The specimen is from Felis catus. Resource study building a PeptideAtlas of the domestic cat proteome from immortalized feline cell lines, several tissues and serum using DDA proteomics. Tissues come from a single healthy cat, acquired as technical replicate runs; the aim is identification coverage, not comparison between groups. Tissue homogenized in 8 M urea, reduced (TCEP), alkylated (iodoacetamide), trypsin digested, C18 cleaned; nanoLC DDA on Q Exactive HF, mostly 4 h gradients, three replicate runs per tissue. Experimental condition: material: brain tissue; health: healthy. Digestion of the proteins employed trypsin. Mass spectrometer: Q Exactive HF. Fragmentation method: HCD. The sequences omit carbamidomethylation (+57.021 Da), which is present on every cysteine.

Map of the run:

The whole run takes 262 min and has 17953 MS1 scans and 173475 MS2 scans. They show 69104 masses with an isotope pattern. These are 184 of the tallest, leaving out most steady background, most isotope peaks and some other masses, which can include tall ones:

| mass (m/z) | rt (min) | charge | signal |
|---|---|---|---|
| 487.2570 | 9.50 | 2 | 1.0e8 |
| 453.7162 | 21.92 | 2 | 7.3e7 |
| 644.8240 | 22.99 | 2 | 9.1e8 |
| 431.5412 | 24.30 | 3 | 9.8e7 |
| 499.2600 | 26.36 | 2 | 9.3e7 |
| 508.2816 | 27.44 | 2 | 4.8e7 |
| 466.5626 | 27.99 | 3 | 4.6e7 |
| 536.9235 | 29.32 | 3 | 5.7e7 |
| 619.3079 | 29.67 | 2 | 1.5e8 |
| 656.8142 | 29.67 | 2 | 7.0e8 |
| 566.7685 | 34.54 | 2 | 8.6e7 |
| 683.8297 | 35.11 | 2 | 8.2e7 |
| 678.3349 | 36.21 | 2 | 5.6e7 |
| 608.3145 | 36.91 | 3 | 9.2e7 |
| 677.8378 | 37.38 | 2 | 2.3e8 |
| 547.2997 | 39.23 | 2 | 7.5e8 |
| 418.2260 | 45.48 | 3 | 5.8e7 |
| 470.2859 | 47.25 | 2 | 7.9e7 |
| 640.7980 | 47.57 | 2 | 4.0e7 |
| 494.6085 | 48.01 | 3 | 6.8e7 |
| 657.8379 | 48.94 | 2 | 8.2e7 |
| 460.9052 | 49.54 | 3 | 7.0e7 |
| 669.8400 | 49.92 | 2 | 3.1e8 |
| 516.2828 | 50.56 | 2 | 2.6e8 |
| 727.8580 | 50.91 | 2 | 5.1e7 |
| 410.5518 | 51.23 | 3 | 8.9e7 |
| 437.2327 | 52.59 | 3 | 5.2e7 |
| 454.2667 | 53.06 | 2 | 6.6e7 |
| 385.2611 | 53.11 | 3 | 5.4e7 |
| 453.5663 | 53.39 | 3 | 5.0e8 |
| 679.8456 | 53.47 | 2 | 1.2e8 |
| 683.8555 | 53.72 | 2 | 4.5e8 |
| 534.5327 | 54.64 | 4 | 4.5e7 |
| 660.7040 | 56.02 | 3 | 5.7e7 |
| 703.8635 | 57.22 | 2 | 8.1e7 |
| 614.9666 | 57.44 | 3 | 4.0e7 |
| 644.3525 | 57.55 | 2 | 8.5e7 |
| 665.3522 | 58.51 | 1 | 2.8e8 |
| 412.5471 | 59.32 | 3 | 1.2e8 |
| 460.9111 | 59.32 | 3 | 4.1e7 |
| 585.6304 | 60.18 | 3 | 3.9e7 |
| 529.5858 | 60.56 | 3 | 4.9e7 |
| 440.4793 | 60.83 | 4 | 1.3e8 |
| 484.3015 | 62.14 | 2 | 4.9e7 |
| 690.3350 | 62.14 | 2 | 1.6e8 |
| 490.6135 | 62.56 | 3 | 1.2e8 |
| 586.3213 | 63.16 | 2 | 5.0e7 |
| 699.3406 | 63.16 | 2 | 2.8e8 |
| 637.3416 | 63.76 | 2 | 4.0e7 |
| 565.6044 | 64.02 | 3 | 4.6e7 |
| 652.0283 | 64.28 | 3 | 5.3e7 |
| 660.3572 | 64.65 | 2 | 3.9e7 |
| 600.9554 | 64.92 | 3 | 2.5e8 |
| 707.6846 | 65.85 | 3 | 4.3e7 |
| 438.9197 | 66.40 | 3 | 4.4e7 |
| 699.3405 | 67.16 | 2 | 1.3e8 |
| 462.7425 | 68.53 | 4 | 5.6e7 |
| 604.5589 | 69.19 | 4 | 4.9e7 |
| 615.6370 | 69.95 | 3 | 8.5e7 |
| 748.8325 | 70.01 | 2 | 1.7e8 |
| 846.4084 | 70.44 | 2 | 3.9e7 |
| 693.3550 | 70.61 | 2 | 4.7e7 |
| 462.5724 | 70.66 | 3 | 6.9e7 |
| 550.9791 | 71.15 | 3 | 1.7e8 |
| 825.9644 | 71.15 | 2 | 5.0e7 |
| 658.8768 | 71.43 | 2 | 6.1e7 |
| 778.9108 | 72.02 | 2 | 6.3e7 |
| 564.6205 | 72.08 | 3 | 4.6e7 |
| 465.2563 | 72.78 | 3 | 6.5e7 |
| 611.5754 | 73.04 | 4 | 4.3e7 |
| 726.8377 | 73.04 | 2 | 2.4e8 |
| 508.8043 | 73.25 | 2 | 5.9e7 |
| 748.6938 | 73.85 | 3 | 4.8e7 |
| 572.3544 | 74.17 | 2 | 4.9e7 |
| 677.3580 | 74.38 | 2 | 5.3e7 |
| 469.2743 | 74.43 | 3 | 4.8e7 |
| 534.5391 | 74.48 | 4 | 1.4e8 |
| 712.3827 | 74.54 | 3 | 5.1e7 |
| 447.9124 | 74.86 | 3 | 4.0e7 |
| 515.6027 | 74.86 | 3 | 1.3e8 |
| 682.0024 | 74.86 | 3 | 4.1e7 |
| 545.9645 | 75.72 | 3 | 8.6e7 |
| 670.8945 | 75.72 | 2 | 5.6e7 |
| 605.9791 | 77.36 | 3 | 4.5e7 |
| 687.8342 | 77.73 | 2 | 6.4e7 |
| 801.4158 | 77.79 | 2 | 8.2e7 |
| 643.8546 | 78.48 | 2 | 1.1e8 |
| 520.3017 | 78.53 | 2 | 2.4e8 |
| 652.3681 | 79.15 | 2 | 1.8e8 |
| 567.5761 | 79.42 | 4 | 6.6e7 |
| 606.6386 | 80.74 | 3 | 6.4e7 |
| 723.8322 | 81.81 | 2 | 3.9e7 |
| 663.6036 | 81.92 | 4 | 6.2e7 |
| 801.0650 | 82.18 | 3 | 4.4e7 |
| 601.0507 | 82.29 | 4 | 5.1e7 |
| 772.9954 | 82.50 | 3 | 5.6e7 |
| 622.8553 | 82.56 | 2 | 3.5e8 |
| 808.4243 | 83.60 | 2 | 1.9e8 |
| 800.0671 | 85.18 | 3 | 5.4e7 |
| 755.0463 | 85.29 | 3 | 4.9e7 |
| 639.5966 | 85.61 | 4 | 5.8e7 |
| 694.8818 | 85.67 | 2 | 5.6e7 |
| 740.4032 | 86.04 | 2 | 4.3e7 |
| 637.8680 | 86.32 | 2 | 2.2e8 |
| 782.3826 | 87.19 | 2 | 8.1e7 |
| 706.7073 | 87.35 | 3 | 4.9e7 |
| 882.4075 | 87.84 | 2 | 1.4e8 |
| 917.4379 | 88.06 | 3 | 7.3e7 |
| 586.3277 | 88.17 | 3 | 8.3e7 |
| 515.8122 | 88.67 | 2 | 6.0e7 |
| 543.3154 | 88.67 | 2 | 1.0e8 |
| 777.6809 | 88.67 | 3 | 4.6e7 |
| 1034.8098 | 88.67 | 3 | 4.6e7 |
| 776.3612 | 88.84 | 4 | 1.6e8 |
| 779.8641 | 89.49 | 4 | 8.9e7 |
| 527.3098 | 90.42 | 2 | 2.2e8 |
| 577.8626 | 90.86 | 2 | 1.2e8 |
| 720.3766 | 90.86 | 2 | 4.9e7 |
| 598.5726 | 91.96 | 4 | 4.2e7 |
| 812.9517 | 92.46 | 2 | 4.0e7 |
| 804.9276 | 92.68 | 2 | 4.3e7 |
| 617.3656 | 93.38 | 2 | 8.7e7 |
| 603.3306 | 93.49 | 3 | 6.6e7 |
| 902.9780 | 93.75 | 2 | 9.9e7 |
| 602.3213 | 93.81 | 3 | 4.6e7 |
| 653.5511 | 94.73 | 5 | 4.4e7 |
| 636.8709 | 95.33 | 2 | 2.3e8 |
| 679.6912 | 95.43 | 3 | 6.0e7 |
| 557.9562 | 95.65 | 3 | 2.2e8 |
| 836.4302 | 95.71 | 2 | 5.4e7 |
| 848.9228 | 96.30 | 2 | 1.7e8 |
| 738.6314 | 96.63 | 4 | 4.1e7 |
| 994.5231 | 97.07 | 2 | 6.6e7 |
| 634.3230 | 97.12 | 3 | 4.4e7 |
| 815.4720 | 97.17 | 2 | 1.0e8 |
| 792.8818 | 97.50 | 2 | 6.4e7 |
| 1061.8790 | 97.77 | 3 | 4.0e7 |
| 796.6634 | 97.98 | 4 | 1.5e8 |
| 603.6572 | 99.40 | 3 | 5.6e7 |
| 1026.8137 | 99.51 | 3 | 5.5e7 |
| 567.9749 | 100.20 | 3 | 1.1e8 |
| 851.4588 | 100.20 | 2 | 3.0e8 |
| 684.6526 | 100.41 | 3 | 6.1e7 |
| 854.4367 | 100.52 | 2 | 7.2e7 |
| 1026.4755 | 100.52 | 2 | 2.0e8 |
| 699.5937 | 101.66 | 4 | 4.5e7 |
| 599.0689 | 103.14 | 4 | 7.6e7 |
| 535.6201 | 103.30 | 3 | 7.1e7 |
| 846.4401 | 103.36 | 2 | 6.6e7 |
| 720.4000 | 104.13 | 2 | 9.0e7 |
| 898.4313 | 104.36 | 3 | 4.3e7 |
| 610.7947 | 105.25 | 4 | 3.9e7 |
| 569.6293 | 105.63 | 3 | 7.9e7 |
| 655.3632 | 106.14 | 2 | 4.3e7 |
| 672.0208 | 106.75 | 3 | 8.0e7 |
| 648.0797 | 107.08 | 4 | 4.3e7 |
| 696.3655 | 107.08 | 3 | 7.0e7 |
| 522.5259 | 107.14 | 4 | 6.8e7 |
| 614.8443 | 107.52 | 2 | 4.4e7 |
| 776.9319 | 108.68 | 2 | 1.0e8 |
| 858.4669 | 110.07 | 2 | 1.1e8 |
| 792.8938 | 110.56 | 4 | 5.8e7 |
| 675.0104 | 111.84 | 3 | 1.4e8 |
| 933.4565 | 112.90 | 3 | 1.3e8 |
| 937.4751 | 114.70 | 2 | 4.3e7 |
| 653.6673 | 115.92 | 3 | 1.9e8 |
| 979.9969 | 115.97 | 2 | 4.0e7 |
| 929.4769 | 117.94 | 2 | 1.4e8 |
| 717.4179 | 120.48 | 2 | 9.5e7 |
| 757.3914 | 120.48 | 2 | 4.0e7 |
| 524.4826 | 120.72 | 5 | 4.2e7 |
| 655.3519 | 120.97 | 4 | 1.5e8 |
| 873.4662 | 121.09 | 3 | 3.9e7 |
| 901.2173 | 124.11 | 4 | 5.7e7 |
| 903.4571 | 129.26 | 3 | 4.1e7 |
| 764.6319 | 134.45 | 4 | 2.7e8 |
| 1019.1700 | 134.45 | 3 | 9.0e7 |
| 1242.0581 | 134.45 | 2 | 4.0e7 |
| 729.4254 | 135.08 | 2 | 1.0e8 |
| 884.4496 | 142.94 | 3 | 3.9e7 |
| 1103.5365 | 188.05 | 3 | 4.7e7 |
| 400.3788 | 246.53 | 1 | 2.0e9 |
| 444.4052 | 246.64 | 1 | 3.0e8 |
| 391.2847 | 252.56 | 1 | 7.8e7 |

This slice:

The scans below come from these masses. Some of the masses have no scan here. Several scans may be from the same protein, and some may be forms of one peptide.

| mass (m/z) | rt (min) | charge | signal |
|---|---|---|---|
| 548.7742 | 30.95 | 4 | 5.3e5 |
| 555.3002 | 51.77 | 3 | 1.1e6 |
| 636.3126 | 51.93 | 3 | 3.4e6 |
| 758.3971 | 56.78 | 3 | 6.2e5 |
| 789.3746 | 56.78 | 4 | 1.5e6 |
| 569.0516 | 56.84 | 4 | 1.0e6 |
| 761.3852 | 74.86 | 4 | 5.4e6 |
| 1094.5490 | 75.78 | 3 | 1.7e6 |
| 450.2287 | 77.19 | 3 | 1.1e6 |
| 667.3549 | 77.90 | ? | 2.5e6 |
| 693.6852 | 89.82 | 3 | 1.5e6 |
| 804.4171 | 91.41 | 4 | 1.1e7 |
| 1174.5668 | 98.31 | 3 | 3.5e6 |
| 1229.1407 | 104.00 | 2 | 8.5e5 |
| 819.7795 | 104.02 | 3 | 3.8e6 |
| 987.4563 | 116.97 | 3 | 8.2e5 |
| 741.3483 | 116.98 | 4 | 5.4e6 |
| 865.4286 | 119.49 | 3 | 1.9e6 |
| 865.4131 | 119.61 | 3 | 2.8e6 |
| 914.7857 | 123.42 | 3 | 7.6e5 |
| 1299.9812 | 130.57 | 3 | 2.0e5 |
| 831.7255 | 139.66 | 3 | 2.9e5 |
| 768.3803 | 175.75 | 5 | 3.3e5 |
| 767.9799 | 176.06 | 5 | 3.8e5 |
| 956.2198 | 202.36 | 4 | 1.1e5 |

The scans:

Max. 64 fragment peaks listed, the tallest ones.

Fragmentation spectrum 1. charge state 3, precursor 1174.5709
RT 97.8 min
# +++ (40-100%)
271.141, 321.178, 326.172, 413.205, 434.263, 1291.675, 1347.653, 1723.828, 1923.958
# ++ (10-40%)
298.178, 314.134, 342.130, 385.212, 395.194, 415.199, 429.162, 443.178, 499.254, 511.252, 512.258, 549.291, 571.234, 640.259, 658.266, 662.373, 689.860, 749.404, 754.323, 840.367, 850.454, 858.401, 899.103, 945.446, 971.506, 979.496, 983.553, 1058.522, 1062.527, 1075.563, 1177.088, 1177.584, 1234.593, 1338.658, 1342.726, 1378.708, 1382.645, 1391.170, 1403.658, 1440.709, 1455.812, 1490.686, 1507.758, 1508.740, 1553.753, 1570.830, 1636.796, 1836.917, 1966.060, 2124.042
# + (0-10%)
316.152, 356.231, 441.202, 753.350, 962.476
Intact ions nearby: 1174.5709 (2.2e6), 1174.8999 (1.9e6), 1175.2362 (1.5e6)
Peptide call: DLWPEVSPEDTQSLSLSEESPSKETSLDISSK picked at isotope +1 (very strong, 99%)
Source protein: Microtubule associated protein 1A (MAP1A, A0ABI7Z5R3)
Peak assignments: internal PEV 326.17, y4 434.26, y25++ 1347.65, internal PEVS 413.21, y3 321.18, y12 1291.68, y16 1723.83, y18 1923.96, y26++ 1391.17, y5 549.29, y29++ 1553.75, y13 1378.71, internal PED 342.13, b3 415.20, y11-NH3 1177.58, y8 850.45, internal PEDTQ 571.23, internal SPE 314.13, y14 1507.76, y7 749.40, y9 979.50, b4 512.26, y15 1636.80, internal PEDTQS 658.27, y22++ 1177.09, y17 1836.92, y20 2124.04, internal SPED 429.16, internal PEDT 443.18, y26-NH3++ 1382.65, y27++ 1440.71, y25-H2O++ 1338.66, y23++ 1234.59, y6 662.37, y20++ 1062.53, y13++ 689.86, internal EVS 316.15, y18++ 962.48

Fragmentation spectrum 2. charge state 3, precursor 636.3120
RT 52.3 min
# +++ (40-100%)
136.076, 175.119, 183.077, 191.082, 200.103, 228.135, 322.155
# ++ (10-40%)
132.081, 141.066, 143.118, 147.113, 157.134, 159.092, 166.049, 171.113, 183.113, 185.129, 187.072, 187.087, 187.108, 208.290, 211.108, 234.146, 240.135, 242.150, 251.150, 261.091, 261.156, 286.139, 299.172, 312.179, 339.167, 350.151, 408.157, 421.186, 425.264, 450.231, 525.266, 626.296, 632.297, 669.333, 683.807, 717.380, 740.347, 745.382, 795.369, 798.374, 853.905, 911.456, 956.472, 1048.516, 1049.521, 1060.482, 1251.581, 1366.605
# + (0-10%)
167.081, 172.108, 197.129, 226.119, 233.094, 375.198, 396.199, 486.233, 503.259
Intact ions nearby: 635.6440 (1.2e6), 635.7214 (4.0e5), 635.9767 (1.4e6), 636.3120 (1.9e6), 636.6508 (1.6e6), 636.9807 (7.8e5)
Peptide call: YWALGQKDEALEQNNK (very strong, 99%)
Source protein: Microtubule associated protein 1A (MAP1A, A0ABI7Z5R3)
Peak assignments: immonium Y 136.08, a2 322.16, b2 350.15, immonium W 159.09, y1 147.11, y5 632.30, internal LGQ 299.17, y9 1060.48, y2 261.16, internal ALG 242.15, y6 745.38, b3 421.19, y3 375.20, y4 503.26, y4-NH3 486.23

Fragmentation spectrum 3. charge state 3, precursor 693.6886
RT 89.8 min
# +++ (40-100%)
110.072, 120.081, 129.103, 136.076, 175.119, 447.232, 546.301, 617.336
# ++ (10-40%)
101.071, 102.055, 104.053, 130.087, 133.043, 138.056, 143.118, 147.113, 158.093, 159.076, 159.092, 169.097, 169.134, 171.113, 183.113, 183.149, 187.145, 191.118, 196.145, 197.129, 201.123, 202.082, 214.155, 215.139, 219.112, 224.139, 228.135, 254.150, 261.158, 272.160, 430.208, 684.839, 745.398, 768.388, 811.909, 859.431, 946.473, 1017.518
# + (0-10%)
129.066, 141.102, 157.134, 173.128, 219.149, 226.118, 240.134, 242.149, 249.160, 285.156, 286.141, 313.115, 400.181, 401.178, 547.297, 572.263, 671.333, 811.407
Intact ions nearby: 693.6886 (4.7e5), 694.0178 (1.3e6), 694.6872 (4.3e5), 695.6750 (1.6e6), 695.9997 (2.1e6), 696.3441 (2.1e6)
Peptide call: LGNDFMGITLASNQAVSNAR (very strong, 99%)
Source protein: VOC domain-containing protein (CALB2, A0ABI8ANG1)
Peak assignments: immonium F 120.08, y1 175.12, y4 447.23, y6 617.34, y5 546.30, immonium Q 101.07, a2 143.12, immonium M 104.05, y9 946.47, b2 171.11, y1-NH3 158.09, internal GIT-H2O 254.15, y10 1017.52, y7 745.40, internal GIT 272.16, y4-NH3 430.21, b3 285.16, b4 400.18, internal ASNQ 401.18

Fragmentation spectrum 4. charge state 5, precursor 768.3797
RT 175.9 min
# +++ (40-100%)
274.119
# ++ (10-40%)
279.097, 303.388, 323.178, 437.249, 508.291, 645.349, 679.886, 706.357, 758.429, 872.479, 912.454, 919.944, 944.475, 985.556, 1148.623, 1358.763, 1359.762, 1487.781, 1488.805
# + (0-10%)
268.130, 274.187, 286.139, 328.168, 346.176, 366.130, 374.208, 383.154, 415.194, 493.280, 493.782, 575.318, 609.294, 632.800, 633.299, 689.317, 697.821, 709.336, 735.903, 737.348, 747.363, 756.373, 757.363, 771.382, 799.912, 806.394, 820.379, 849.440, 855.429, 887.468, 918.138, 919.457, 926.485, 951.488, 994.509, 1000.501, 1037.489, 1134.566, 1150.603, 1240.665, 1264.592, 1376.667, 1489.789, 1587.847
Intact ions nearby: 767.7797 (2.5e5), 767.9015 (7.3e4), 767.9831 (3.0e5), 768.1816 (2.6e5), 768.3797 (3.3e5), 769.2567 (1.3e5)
Peptide call: AM(ox)YEMPTLEHDLEQLYQELQPLYLNLHAYVR picked at isotope +1 (weak, 45%) / AMYEM(ox)PTLEHDLEQLYQELQ(deam)PLYLNLHAYVR (very weak, 20%) / AM(ox)YEMPTLEHDLEQLYQELQ(deam)PLYLNLHAYVR (very weak, 15%)
Source protein: Angiotensin-converting enzyme (ACE, A0ABI7Z7Y4), if the peptide is right
Peak assignments for the first candidate: y5 645.35, y11 iso1 1359.76, y11 1358.76, y7 872.48, y4 508.29, y8 985.56, y11++ 679.89, y9 1148.62, y6 758.43, y3 437.25, y5++ 323.18, internal PLY 374.21, y2 274.19, y8++ iso1 493.78, y8++ 493.28

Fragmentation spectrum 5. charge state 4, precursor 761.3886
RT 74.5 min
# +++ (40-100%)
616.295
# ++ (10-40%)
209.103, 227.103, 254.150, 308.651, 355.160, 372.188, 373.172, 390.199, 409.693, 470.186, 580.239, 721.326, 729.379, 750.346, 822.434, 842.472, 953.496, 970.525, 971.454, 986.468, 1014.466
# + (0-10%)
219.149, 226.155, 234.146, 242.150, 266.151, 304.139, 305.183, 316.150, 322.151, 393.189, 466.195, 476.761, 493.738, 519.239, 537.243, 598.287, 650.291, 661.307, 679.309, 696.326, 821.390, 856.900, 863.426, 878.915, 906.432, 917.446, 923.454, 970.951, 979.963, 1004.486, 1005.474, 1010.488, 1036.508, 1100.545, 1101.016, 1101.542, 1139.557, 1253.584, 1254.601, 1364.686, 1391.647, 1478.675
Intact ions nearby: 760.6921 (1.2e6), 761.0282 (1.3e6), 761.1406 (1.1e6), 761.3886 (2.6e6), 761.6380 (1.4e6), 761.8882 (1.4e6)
Peptide call: SPHAQEAPVSIVGEHTGCTIQLLPEQDK picked at isotope +1 (very strong, 99%)
Source protein: Microtubule associated protein 1A (MAP1A, A0ABI7Z5R3)
Peak assignments: y5 616.30, b7 721.33, y6 729.38, internal PEQD 470.19, b8++ 409.69, y8-NH3 953.50, y7 842.47, b19-NH3++ 971.45, y3 390.20, internal PEQ 355.16, y3-NH3 373.17, y8 970.53, internal HA 209.10, y3-H2O 372.19, y5++ 308.65, b10-H2O 986.47, internal PE 227.10, b19-H2O++ 970.95, b10-H2O++ 493.74, b10 1004.49, b6 650.29, b3-H2O 304.14, b19++ 979.96, y4 519.24, b21++ 1100.55, internal IQ 242.15, y5-H2O 598.29, y8-H2O++ 476.76, b3 322.15, b9 917.45, b4 393.19, b20++ 1036.51

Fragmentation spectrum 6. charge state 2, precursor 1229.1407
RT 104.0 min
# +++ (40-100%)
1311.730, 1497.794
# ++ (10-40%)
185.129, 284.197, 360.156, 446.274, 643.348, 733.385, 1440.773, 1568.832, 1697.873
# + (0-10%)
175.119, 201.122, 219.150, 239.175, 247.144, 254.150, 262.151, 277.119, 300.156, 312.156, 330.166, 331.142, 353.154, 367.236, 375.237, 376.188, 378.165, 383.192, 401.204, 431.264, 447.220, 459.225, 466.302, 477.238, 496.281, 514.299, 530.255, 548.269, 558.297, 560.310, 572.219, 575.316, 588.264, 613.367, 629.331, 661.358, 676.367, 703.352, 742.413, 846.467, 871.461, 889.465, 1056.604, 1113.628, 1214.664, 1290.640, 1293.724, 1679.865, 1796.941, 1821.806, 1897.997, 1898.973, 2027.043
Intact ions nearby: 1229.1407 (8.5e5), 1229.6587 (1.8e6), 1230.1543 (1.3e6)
Peptide call: AIVFETVEAGEPTGPILGTEALSR (very strong, 99%)
Source protein: Microtubule associated protein 1A (MAP1A, A0ABI7Z5R3)
Peak assignments: y13 1311.73, y15 1497.79, y17 1697.87, y16 1568.83, b3 284.20, y7 733.39, b2 185.13, b6-H2O 643.35, y14 1440.77, internal FET-H2O 360.16, y4 446.27, y11 1113.63, b7-H2O 742.41, y1 175.12, y8 846.47, y18 1796.94, y19 1898.00, internal FE 277.12, internal VF 247.14, internal VFE 376.19, y2 262.15, y10 1056.60, internal FET 378.17, b6 661.36, y13-H2O 1293.72, y17-H2O 1679.87, y3 375.24, internal VF-CO 219.15, b5 560.31, b4 431.26, internal ETV 330.17, internal ETV-H2O 312.16, y20 2027.04, internal VFET 477.24, y6 676.37, b8 889.47, internal TV 201.12, internal TVEA 401.20, y5 575.32, b8-H2O 871.46, internal VEA 300.16

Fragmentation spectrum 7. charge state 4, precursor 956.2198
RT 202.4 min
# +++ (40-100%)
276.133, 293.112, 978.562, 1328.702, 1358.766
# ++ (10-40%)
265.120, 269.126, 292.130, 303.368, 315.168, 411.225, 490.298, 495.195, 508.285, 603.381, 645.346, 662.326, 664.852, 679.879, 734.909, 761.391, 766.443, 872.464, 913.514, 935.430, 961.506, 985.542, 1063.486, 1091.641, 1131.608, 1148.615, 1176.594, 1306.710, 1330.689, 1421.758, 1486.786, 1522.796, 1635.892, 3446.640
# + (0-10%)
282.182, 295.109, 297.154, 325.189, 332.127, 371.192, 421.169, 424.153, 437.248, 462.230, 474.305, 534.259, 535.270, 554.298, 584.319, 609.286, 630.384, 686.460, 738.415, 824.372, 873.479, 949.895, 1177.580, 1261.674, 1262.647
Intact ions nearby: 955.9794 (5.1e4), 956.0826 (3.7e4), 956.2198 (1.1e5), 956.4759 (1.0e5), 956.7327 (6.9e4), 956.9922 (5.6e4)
Peptide call: AMYEMPTLEHDLEQ(deam)LYQELQPLYLNLHAYVR (very weak, 30%) / AMYEMPTLEHDLEQLYQELQPLYLNLHAYVR picked at isotope +1 (very weak, 25%) / AMYEMPTLEHDLEQLYQ(deam)ELQPLYLNLHAYVR (very weak, 25%) / AMYEMPTLEHDLEQLYQELQ(deam)PLYLNLHAYVR (very weak, 10%)
A deamidated peptide is hard to tell from a heavier isotope of the unmodified one.
Source protein: Angiotensin-converting enzyme (ACE, A0ABI7Z7Y4)
Peak assignments for the first candidate: y11 1358.77, y8 985.54, y11++ 679.88, y9 1148.62, y5 645.35, y7 872.46, y18++ 1131.61, b4 495.20, y4 508.29, y12 1486.79, y10 1261.67, y3 437.25, internal YQE 421.17, internal MYE 424.15, internal QEL 371.19

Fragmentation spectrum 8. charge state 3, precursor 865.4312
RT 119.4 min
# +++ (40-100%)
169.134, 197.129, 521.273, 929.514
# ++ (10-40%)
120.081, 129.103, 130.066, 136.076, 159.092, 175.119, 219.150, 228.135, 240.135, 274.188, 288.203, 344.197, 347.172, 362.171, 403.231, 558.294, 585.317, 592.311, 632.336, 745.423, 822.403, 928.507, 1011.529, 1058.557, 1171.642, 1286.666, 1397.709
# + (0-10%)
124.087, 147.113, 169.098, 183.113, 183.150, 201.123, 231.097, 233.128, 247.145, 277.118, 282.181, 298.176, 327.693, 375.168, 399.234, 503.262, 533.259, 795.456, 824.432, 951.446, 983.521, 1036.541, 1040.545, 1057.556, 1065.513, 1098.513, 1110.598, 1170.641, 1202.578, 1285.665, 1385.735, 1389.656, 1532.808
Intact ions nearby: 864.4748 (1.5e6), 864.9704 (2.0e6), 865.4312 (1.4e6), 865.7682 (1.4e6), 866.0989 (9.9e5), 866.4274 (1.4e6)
Peptide call: RLEWPLSEVTEGVFETEAPGGYK (very strong, 99%)
Source protein: VOC domain-containing protein (CALB2, A0ABI8ANG1)
Peak assignments: y5 521.27, immonium W 159.09, immonium F 120.08, y1-H2O 129.10, immonium Y 136.08, b8 1011.53, y6 592.31, b4 585.32, y8 822.40, b12 1397.71, y10 1098.51, b3 399.23, b6 795.46, internal PGGY 375.17, y1 147.11, b9 1110.60, y9 951.45, internal PLS 298.18

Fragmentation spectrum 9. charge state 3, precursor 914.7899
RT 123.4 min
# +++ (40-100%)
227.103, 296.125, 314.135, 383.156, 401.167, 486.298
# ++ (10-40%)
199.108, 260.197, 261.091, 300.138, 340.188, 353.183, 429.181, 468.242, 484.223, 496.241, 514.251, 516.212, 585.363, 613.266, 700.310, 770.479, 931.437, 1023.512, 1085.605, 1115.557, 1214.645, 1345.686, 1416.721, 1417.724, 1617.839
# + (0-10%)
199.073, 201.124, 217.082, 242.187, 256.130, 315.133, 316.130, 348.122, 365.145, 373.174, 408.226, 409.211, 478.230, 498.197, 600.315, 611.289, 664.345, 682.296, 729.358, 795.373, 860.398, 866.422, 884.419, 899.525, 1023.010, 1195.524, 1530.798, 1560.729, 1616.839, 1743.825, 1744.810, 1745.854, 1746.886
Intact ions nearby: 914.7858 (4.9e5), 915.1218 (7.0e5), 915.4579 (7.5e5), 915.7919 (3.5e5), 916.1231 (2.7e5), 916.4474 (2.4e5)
Peptide call: SPESLPSPAMESIAMEWEGKVPELK (very strong, 99%)
Source protein: Microtubule associated protein 1A (MAP1A, A0ABI7Z5R3)
Peak assignments: y4 486.30, b4-H2O 383.16, internal PE 227.10, b3-H2O 296.13, b3 314.14, b4 401.17, y2 260.20, b5-H2O 496.24, internal PAME 429.18, internal PSPA 353.18, y12 iso1 1417.72, y12 1416.72, y7 770.48, internal PEL 340.19, y5 585.36, internal PE-CO 199.11, internal PSPAME 613.27, b5 514.25, y9 1085.61, internal PAMES 516.21, y18++ iso1 1023.51, y11 1345.69, internal PAM 300.14, y10 1214.65, internal ME 261.09, y14 iso1 1617.84, internal PSPAM 484.22, b9 866.42, y8 899.53, y14 1616.84, internal ES-H2O 199.07, y18++ 1023.01, internal ES 217.08, internal SPA 256.13, internal EW 316.13, a4 373.17, internal MES 348.12, y2-H2O 242.19, internal SL 201.12, b12-H2O 1195.52, y11-H2O++ 664.35

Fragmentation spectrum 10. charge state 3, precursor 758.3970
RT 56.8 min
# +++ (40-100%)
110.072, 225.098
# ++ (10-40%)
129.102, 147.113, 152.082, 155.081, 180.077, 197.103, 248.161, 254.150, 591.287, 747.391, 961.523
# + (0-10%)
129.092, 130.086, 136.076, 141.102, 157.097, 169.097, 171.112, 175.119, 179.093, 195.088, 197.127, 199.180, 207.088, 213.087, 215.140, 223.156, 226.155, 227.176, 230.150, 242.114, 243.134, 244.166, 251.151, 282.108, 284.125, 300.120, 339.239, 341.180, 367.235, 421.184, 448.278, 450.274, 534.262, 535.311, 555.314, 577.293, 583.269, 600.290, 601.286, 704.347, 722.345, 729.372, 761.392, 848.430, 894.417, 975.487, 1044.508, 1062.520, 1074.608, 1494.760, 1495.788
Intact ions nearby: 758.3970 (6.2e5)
Peptide call: HSPGVITSPGEHILTPDSSLTK (very strong, 99%)
Source protein: Microtubule associated protein 1A (MAP1A, A0ABI7Z5R3)
Peak assignments: immonium H 110.07, b2 225.10, y1-H2O 129.10, a2 197.10, internal PGV 254.15, y7 747.39, y2 248.16, internal PG 155.08, y9 961.52, y1 147.11, b12-H2O++ 591.29, y5 535.31, internal IL-CO 199.18, y8 848.43, y1-NH3 130.09, internal PGVI 367.24, y10 1074.61, internal SPG 242.11, internal IT-H2O 197.13, internal PDS 300.12, internal IT 215.14, b2-H2O 207.09, b11-H2O 1044.51, internal IL 227.18, b11 1062.52, b12++ 600.29, internal HI-CO 223.16, internal PD 213.09, internal GV 157.10, y7-H2O 729.37, internal SPGV 341.18, internal PGE 284.13, y2-H2O 230.15, internal PDSSLT 601.29, internal PGVITS 555.31, internal HI 251.15, y4 448.28, b8-H2O 761.39, internal PGEH 421.18, internal PDS-H2O 282.11

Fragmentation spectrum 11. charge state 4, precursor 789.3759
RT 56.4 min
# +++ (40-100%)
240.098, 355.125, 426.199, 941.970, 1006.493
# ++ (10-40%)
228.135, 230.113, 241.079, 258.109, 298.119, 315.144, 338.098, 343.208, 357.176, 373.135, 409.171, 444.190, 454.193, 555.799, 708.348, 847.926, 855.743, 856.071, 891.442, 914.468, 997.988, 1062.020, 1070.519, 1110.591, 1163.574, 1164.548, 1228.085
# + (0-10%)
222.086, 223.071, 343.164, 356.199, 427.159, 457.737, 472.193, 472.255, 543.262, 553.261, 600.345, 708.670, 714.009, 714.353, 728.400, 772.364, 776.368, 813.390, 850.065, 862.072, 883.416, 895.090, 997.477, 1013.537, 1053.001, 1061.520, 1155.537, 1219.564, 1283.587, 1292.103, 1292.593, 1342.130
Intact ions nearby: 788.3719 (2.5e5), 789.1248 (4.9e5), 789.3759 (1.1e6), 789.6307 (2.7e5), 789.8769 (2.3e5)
Peptide call: EQDVVQEWQETSPSRDEPVGEQKEPAR picked at isotope +1 (moderate, 70%) / EQDVVQ(deam)EWQETSPSRDEPVGEQKEPAR (very weak, 25%)
A deamidated peptide is hard to tell from a heavier isotope of the unmodified one.
Source protein: Microtubule associated protein 1A (MAP1A, A0ABI7Z5R3)
Peak assignments for the first candidate: b3-H2O 355.13, b2-H2O 240.10, y18++ 1006.49, y17++ 941.97, b2 258.11, b4-H2O 454.19, y19++ 1070.52, y3 343.21, y15++ 847.93, y21++ 1228.09, y8 914.47, internal VQ 228.14, y16++ 891.44, internal VQE 357.18, b3 373.14, y10++ 555.80, internal QEW 444.19, y10 1110.59, y19-H2O++ iso1 1062.02, a2 230.11, b2-NH3 241.08, y18-NH3++ 997.99, internal WQ 315.14, y8++ 457.74, y5 600.35, b5-H2O 553.26, y21-NH3++ 1219.56, y4 472.26, y18-H2O++ 997.48, y6 728.40, y22-NH3++ 1283.59, y6-NH3++ 356.20, y19-H2O++ 1061.52, internal QDV 343.16, y22++ 1292.10, y19+++ 714.01, y9 1013.54

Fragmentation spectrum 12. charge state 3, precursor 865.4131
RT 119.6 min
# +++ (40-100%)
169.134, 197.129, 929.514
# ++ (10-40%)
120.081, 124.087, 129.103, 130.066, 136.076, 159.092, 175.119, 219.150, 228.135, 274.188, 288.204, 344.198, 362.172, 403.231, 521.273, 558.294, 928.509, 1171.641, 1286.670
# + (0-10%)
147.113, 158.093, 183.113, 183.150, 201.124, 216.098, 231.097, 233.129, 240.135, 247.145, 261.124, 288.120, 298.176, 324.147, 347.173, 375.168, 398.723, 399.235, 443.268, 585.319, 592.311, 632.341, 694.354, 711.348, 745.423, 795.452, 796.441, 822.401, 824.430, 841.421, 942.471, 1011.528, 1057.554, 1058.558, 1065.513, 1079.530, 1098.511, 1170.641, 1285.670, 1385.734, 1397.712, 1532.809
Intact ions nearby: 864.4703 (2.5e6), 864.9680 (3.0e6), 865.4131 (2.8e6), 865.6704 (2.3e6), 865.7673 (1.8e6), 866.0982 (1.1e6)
Same precursor as scan 8 and at about the same time. The peaks in common include scan 8's b6, b8, b12, y1, y5, y6, y8 and y10.
Peptide call: RLEWPLSEVTEGVFETEAPGGYK (strong, 90%)
Source protein: VOC domain-containing protein (CALB2, A0ABI8ANG1)
Peak assignments: immonium W 159.09, immonium Y 136.08, immonium F 120.08, y5 521.27, y1-H2O 129.10, b8 1011.53, y6 592.31, b4 585.32, b3 399.24, y8 822.40, internal PGGY 375.17, b6 795.45, y1 147.11, internal TEG 288.12, internal PLS 298.18, b12 1397.71, y10 1098.51

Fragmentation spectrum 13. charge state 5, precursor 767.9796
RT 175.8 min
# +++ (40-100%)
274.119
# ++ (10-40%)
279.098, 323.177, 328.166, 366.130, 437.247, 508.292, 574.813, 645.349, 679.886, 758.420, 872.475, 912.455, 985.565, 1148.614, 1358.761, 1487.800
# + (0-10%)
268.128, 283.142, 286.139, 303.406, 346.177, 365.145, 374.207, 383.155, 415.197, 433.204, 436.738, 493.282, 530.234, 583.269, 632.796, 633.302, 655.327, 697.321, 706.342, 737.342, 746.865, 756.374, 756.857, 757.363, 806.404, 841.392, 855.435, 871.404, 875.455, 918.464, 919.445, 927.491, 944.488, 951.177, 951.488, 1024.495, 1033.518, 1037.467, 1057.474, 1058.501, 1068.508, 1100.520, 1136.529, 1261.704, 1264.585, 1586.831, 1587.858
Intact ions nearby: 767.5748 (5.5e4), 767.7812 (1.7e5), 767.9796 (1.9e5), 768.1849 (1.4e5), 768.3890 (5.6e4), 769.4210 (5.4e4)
Peptide call: SWYDSPTFVEDLEHLYHQVEPLYLNLHAYVR picked at isotope +2 (strong, 85%) / SWYDSPTFVEDLEHLYHQ(deam)VEPLYLNLHAYVR picked at isotope +1 (very weak, 5%)
A deamidated peptide is hard to tell from a heavier isotope of the unmodified one.
Source protein: Angiotensin-converting enzyme (ACE, A0ABI7Z7Y4)
Peak assignments for the first candidate: b2 274.12, y5 645.35, y11 1358.76, y7 872.48, internal YD 279.10, y4 508.29, y8 985.57, y9 1148.61, y11++ 679.89, y12 1487.80, y5++ 323.18, internal PTF-H2O 328.17, y3 437.25, y6 758.42, internal YDS 366.13, y9++ 574.81, internal PLY 374.21, internal PTF 346.18, y25+++ 1033.52, internal SPT-H2O 268.13, y7-NH3 855.44, y8++ 493.28, y7++ 436.74, internal SPT 286.14, y10 1261.70, internal SPTF 433.20

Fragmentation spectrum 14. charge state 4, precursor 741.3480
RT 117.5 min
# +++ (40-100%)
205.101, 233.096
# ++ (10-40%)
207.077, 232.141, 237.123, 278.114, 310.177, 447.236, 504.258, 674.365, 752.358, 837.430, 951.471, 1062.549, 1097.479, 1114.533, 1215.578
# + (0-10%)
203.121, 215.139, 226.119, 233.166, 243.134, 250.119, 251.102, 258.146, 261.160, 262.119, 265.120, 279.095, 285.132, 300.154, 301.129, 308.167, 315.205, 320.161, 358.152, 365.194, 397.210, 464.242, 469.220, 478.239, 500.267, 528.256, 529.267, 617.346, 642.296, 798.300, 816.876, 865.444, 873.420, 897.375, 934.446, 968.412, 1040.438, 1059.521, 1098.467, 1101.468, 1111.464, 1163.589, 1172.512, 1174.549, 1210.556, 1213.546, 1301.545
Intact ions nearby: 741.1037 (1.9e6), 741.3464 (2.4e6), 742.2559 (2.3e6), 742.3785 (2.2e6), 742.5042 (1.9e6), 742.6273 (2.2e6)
Peptide call: TMVGFGPEDDHFVAELTYNYGIGHYK picked at isotope +2 (strong, 90%)
Source protein: VOC domain-containing protein (CALB2, A0ABI8ANG1)
Peak assignments: a2 205.10, b2 233.10, y6 674.37, y4 504.26, y8 951.47, y7 837.43, y2 310.18, y9 1114.53, y10 1215.58, y3 447.24, internal YN 278.11, internal TY-CO 237.12, internal LT 215.14, y5 617.35, y8-NH3 934.45, internal GIGH 365.19, internal HY 301.13, internal GHY 358.15, b21++ 1172.51, internal YN-CO 250.12, internal GFG 262.12, internal VAE 300.15, internal TY 265.12, internal EL 243.13

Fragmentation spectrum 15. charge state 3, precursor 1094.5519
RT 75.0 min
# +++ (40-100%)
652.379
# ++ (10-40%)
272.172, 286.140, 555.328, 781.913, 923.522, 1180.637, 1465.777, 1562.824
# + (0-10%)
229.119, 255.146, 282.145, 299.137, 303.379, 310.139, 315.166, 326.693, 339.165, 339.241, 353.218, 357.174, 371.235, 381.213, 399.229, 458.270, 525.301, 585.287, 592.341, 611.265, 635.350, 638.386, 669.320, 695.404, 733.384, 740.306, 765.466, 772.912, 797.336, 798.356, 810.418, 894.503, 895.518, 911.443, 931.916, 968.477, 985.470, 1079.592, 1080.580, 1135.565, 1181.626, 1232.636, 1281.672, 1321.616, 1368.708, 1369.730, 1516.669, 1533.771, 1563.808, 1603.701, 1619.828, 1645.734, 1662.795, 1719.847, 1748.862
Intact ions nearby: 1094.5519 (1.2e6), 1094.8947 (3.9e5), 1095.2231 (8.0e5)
Peptide call: DLGLGEKPLPPDTAEEGPPSTTGQEIPPSVPR (very strong, 99%)
Source protein: Microtubule associated protein 1A (MAP1A, A0ABI7Z5R3)
Peak assignments: y6 652.38, y15++ 781.91, y2 272.17, b9 923.52, y14 1465.78, b3 286.14, y5 555.33, y11 1180.64, y15 1562.82, y10 1079.59, b17 1719.85, y6++ 326.69, y7 765.47, internal PPDTAE 611.27, y16 1619.83, y6-NH3 635.35, b16 1662.80, internal PPS 282.15, y8 894.50, b6 585.29, y3 371.24, internal PPD 310.14, b4-H2O 381.21, y12 1281.67, internal KPL 339.24, b2 229.12, y13 1368.71, y2-NH3 255.15, y4 458.27, b12 1232.64, b15 1533.77, internal GPPS 339.17, b4 399.23, y14++ 733.38, y17 1748.86, internal GEK 315.17, y15-H2O++ 772.91, y16++ 810.42, internal GLGE 357.17

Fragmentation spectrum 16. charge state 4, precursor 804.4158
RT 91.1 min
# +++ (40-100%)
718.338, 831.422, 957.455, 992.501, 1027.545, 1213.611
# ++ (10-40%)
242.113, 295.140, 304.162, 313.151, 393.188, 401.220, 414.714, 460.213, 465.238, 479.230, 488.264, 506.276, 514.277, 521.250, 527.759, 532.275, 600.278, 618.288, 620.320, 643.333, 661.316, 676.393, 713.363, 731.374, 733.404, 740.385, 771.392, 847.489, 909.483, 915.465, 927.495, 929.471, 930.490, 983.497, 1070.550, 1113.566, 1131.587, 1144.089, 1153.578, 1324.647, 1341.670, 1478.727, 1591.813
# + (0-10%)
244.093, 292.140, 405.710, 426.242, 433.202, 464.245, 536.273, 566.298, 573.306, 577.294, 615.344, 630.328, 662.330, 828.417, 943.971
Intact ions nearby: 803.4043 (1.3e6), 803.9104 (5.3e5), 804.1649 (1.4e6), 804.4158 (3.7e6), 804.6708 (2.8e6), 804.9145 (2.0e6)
Peptide call: LPSQFGTPVFGVPGHTLHQGEPVLGEVEER picked at isotope +1 (strong, 95%)
Source protein: Microtubule associated protein 1A (MAP1A, A0ABI7Z5R3)
Peak assignments: y18++ 992.50, y9 1027.55, y6 718.34, y7 831.42, y11 1213.61, b7 731.37, b7-H2O 713.36, y2 304.16, b9 927.50, y13 1478.73, internal PGHTLH 643.33, b11 1131.59, y4 532.28, internal PSQ 313.15, y12 1341.67, y8 930.49, internal PGHTL 506.28, internal PVFG 401.22, y9++ 514.28, b11-H2O 1113.57, y18-H2O++ 983.50, y21++ 1144.09, internal PSQFGT 618.29, internal PSQ-H2O 295.14, internal PGHT 393.19, b9-H2O 909.48, y16++ 915.47, y14 1591.81, y12-NH3 1324.65, y20++ 1070.55, y5 661.32, b5 573.31, internal PGH 292.14, y3 433.20, y17++ 943.97, y12-H2O++ 662.33, b6 630.33

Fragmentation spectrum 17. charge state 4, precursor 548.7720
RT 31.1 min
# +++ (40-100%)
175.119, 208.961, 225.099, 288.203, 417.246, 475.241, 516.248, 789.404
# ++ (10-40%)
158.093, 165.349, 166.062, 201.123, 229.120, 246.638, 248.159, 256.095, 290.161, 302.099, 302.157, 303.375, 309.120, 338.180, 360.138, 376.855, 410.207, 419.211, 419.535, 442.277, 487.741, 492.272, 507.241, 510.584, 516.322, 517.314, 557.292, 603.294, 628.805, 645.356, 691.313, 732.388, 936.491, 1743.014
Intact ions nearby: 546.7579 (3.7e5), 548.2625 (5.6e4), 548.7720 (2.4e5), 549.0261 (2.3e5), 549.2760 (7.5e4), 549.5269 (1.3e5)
Peptide call: HSLHQPHHGPQFGSEVELR (very strong, 99%)
Source protein: Angiotensin-converting enzyme (ACE, A0ABI7Z7Y4)
Peak assignments: y2 288.20, y1 175.12, y7 789.40, b9++ 516.25, y3 417.25, b2 225.10, b4 475.24, b7-H2O++ 410.21, y6 732.39, b3 338.18, b11++ 628.81, b5++ 302.16, y4 516.32, b5 603.29, y5 645.36, b4-H2O++ 229.12, internal SL 201.12, b7++ 419.21, y8 936.49, b11+++ 419.54, y1-NH3 158.09, b8++ 487.74, b9-H2O++ 507.24, b10+++ 376.86

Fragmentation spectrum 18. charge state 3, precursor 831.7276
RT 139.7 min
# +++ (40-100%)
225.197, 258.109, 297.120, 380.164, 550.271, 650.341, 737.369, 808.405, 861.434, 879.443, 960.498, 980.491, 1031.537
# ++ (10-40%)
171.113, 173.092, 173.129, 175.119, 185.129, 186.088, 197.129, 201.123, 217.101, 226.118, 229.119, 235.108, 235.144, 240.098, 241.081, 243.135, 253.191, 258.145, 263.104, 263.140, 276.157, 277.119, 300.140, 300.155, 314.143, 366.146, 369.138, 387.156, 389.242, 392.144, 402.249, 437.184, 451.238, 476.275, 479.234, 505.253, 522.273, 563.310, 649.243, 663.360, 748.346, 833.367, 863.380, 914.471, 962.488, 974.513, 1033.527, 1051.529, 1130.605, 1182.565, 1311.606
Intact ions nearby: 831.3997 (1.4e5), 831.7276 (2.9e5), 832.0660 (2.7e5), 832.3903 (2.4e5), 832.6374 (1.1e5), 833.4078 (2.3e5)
Peptide call: no confident match

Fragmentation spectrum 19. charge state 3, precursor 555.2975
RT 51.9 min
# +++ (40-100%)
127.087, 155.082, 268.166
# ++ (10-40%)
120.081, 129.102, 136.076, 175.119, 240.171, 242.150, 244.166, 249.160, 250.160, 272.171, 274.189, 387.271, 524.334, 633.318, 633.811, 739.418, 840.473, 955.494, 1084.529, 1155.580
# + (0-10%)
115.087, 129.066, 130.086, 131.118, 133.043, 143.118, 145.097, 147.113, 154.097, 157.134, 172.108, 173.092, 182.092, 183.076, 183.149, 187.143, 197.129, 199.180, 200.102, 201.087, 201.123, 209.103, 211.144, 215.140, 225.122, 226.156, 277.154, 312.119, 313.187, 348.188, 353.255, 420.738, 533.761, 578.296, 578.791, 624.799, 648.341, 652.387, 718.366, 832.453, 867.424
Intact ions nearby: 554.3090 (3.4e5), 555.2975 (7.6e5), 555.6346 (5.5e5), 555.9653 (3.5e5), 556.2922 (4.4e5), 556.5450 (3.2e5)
Peptide call: GPLIQAEDTSQHLVR (very strong, 99%)
Source protein: Microtubule associated protein 1A (MAP1A, A0ABI7Z5R3)
Peak assignments: b2 155.08, a2 127.09, b3 268.17, y1 175.12, y10 1155.58, y7 840.47, y8 955.49, y11-NH3++ 633.81, y4 524.33, a3 240.17, y6 739.42, y3 387.27, y2 274.19, y11-H2O++ 633.32, internal IQ 242.15, y9 1084.53, internal AE-CO 173.09, y5 652.39, internal QA-CO 172.11, internal QA 200.10, internal AE-H2O 183.08, internal PL-CO 183.15, internal PL 211.14, internal AE 201.09, y7++ 420.74, y9-H2O++ 533.76, internal IQA 313.19, y10++ 578.30

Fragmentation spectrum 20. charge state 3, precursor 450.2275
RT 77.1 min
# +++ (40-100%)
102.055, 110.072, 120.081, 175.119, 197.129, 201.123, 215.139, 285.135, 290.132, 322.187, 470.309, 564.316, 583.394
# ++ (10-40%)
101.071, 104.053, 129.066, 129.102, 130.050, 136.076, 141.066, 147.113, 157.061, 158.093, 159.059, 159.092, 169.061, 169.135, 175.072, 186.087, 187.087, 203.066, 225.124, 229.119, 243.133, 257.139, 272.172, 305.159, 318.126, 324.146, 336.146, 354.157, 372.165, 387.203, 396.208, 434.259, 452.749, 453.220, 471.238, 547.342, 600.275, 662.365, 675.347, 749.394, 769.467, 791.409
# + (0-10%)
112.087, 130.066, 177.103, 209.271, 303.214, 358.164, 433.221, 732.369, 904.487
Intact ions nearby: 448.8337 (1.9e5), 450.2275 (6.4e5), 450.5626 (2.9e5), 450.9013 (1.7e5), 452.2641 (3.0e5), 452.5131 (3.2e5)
Peptide call: ELSDLEDLMKR (very strong, 99%)
Source protein: VOC domain-containing protein (CALB2, A0ABI8ANG1)
Peak assignments: y1 175.12, a1 102.06, a2 215.14, y5 662.37, y6 791.41, immonium M 104.05, y4 547.34, y1-NH3 158.09, y6-H2O++ 387.20, y7++ 452.75, b2 243.13, y3 434.26, b2-H2O 225.12, y6++ 396.21, immonium R-NH3 112.09, y2 303.21, y7 904.49, internal DLE 358.16
Further peaks fit a co-eluting peptide: HFSVEGQLEFR (3+, m/z 450.23): b2 285.14, y2 322.19, b3 372.17, b4 471.24, y4 564.32, b5 600.28, y6 749.39

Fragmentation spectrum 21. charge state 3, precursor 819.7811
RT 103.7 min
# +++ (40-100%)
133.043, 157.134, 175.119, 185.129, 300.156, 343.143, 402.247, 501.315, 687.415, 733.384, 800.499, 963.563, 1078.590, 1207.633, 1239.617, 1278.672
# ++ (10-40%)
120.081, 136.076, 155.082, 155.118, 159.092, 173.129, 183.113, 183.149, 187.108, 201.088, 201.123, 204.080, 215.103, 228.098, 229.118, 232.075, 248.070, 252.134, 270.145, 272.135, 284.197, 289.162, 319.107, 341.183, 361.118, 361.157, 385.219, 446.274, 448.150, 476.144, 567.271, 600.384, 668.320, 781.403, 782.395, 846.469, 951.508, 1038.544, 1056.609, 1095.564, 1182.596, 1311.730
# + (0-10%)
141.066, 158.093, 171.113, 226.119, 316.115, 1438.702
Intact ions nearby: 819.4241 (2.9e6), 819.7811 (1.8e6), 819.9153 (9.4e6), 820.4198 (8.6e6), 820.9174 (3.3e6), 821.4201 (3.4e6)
The same neutral mass as scan 6, in a different charge state and at about the same time. Recurring here: scan 6's b2, b3, y1, y4, y7, y8, y10 and y13.
Peptide call: AIVFETVEAGEPTGPILGTEALSR (strong, 90%)
Source protein: Microtubule associated protein 1A (MAP1A, A0ABI7Z5R3)
Peak assignments: b2 185.13, y1 175.12, a2 157.13, y7 733.38, y8 846.47, immonium F 120.08, b3 284.20, y10 1056.61, y13 1311.73, y4 446.27, y1-NH3 158.09
Further peaks fit a co-eluting peptide: LSCAEDYLSVVLNR (2+, m/z 819.91): b2 201.12, y2 289.16, b3 361.16, y3 402.25, y4 501.32, y5 600.38, y6 687.42, y7 800.50, y8 963.56, y9 1078.59, y10 1207.63, y11 1278.67, y12 1438.70

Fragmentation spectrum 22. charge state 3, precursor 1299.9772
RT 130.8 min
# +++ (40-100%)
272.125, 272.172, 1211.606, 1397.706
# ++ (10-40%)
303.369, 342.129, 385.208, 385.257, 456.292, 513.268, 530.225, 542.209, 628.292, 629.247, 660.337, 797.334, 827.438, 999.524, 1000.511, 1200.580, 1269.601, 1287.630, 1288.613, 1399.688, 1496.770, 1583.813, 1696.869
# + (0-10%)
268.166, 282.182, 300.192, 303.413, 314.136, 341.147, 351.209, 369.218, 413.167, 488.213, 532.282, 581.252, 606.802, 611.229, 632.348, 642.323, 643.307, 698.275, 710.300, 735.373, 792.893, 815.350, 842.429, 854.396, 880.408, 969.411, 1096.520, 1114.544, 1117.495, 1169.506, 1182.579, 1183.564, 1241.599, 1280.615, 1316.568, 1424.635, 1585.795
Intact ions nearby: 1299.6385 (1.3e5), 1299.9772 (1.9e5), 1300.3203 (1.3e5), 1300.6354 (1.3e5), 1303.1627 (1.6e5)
Peptide call: DGVLQFPDQSLSPEDAESVSVLSVVSPDTANQEAIPR picked at isotope +1 (strong, 90%)
Source protein: Microtubule associated protein 1A (MAP1A, A0ABI7Z5R3)
Peak assignments: y11 1211.61, y13 1397.71, y2 272.17, b3 272.13, b6 660.34, y9 999.52, y15 1583.81, b12 1287.63, y14 1496.77, internal PEDAE 542.21, internal PED 342.13, b5 513.27, y4 456.29, internal PEDAES 629.25, y3 385.26, internal PDQSLS 628.29, b11 1200.58, b4 385.21, b12-H2O 1269.60, y7 827.44, b6-NH3 643.31, y10 1114.54, internal PDQ 341.15, internal PEDA 413.17, b11-NH3 1183.56, internal AIP 282.18, b11-H2O 1182.58, internal QFPD 488.21, internal SVL 300.19, internal SPE 314.14, b6-H2O 642.32, y12-H2O 1280.62

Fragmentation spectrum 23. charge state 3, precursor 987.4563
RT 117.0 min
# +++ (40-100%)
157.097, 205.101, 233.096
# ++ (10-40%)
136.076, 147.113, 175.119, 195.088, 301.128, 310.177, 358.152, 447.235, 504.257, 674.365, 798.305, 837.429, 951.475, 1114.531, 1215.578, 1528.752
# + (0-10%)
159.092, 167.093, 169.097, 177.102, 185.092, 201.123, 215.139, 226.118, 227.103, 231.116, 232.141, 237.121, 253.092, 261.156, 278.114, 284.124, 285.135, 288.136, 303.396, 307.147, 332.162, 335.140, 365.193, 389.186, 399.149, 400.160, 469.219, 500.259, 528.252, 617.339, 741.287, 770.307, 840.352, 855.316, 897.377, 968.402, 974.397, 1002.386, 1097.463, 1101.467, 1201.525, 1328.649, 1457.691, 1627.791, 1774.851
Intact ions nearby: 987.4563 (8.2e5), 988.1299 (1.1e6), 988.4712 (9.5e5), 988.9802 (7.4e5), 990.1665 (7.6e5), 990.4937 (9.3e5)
Peptide call: TMVGFGPEDDHFVAELTYNYGIGHYK (very strong, 99%)
Source protein: VOC domain-containing protein (CALB2, A0ABI8ANG1)
Peak assignments: a2 205.10, internal VG 157.10, b2 233.10, immonium Y 136.08, y4 504.26, y6 674.37, internal GH 195.09, y2 310.18, y3 447.24, internal GHY 358.15, y13 1528.75, y8 951.48, y7 837.43, y9 1114.53, internal HY 301.13, y1 147.11, y10 1215.58, internal MVG 288.14, internal DHF 400.16, y14 1627.79, internal GH-CO 167.09, y12 1457.69, b4 389.19, internal HF 285.14, y15 1774.85, y5 617.34, y11 1328.65, internal GPED 399.15, internal LT 215.14, internal GPE 284.12, internal DH 253.09, internal GIGH 365.19, b3 332.16, internal MV 231.12, internal YN 278.11, internal PE 227.10, internal PEDDHF 741.29

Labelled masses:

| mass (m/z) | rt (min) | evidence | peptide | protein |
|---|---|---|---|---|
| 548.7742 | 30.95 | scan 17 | HSLHQPHHGPQFGSEVELR | ACE |
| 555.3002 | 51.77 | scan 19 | GPLIQAEDTSQHLVR | MAP1A |
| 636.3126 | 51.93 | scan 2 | YWALGQKDEALEQNNK | MAP1A |
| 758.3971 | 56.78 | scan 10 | HSPGVITSPGEHILTPDSSLTK | MAP1A |
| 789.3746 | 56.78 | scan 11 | EQDVVQEWQETSPSRDEPVGEQKEPAR picked at isotope +1 (uncertain) | MAP1A |
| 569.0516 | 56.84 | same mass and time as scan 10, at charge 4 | HSPGVITSPGEHILTPDSSLTK | MAP1A |
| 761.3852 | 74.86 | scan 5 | SPHAQEAPVSIVGEHTGCTIQLLPEQDK picked at isotope +1 | MAP1A |
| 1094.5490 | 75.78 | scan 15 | DLGLGEKPLPPDTAEEGPPSTTGQEIPPSVPR | MAP1A |
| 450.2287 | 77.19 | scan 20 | ELSDLEDLMKR | CALB2 |
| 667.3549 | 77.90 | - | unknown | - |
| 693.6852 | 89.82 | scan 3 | LGNDFMGITLASNQAVSNAR | CALB2 |
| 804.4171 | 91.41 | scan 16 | LPSQFGTPVFGVPGHTLHQGEPVLGEVEER picked at isotope +1 | MAP1A |
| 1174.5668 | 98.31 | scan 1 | DLWPEVSPEDTQSLSLSEESPSKETSLDISSK picked at isotope +1 | MAP1A |
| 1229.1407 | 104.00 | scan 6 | AIVFETVEAGEPTGPILGTEALSR | MAP1A |
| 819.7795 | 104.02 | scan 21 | AIVFETVEAGEPTGPILGTEALSR | MAP1A |
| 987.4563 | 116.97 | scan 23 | TMVGFGPEDDHFVAELTYNYGIGHYK | CALB2 |
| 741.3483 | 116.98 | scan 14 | TMVGFGPEDDHFVAELTYNYGIGHYK picked at isotope +2 | CALB2 |
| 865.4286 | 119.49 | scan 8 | RLEWPLSEVTEGVFETEAPGGYK | CALB2 |
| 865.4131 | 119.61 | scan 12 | RLEWPLSEVTEGVFETEAPGGYK | CALB2 |
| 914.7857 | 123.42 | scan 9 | SPESLPSPAMESIAMEWEGKVPELK | MAP1A |
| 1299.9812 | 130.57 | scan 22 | DGVLQFPDQSLSPEDAESVSVLSVVSPDTANQEAIPR picked at isotope +1 | MAP1A |
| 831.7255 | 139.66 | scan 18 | unknown | - |
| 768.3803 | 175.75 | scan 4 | AM(ox)YEMPTLEHDLEQLYQELQPLYLNLHAYVR picked at isotope +1 (only a guess) | ACE, if the peptide is right |
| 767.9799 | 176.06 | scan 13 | SWYDSPTFVEDLEHLYHQVEPLYLNLHAYVR picked at isotope +2 | ACE |
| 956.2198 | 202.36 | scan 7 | AMYEMPTLEHDLEQ(deam)LYQELQPLYLNLHAYVR (uncertain) | ACE |

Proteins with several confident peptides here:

- Scans 1, 2, 5, 6, 9, 10, 11, 15, 16, 19, 21 and 22: 11 peptides of Microtubule associated protein 1A (MAP1A, A0ABI7Z5R3). These scans cover residues 789-820, 1192-1221, 1306-1357, 1372-1408, 1421-1452, 1475-1489, 1541-1587, 1774-1789 and 1871-1897 of its 3034 residues.
- Scans 3, 8, 12, 14, 20 and 23: 4 peptides of VOC domain-containing protein (CALB2, A0ABI8ANG1). These scans cover residues 63-131 and 217-227 of its 343 residues.
- Scans 7, 13 and 17: 3 peptides of Angiotensin-converting enzyme (ACE, A0ABI7Z7Y4). These scans cover residues 239-269, 837-867 and 1296-1314 of its 1316 residues. Scan 4 may belong here too.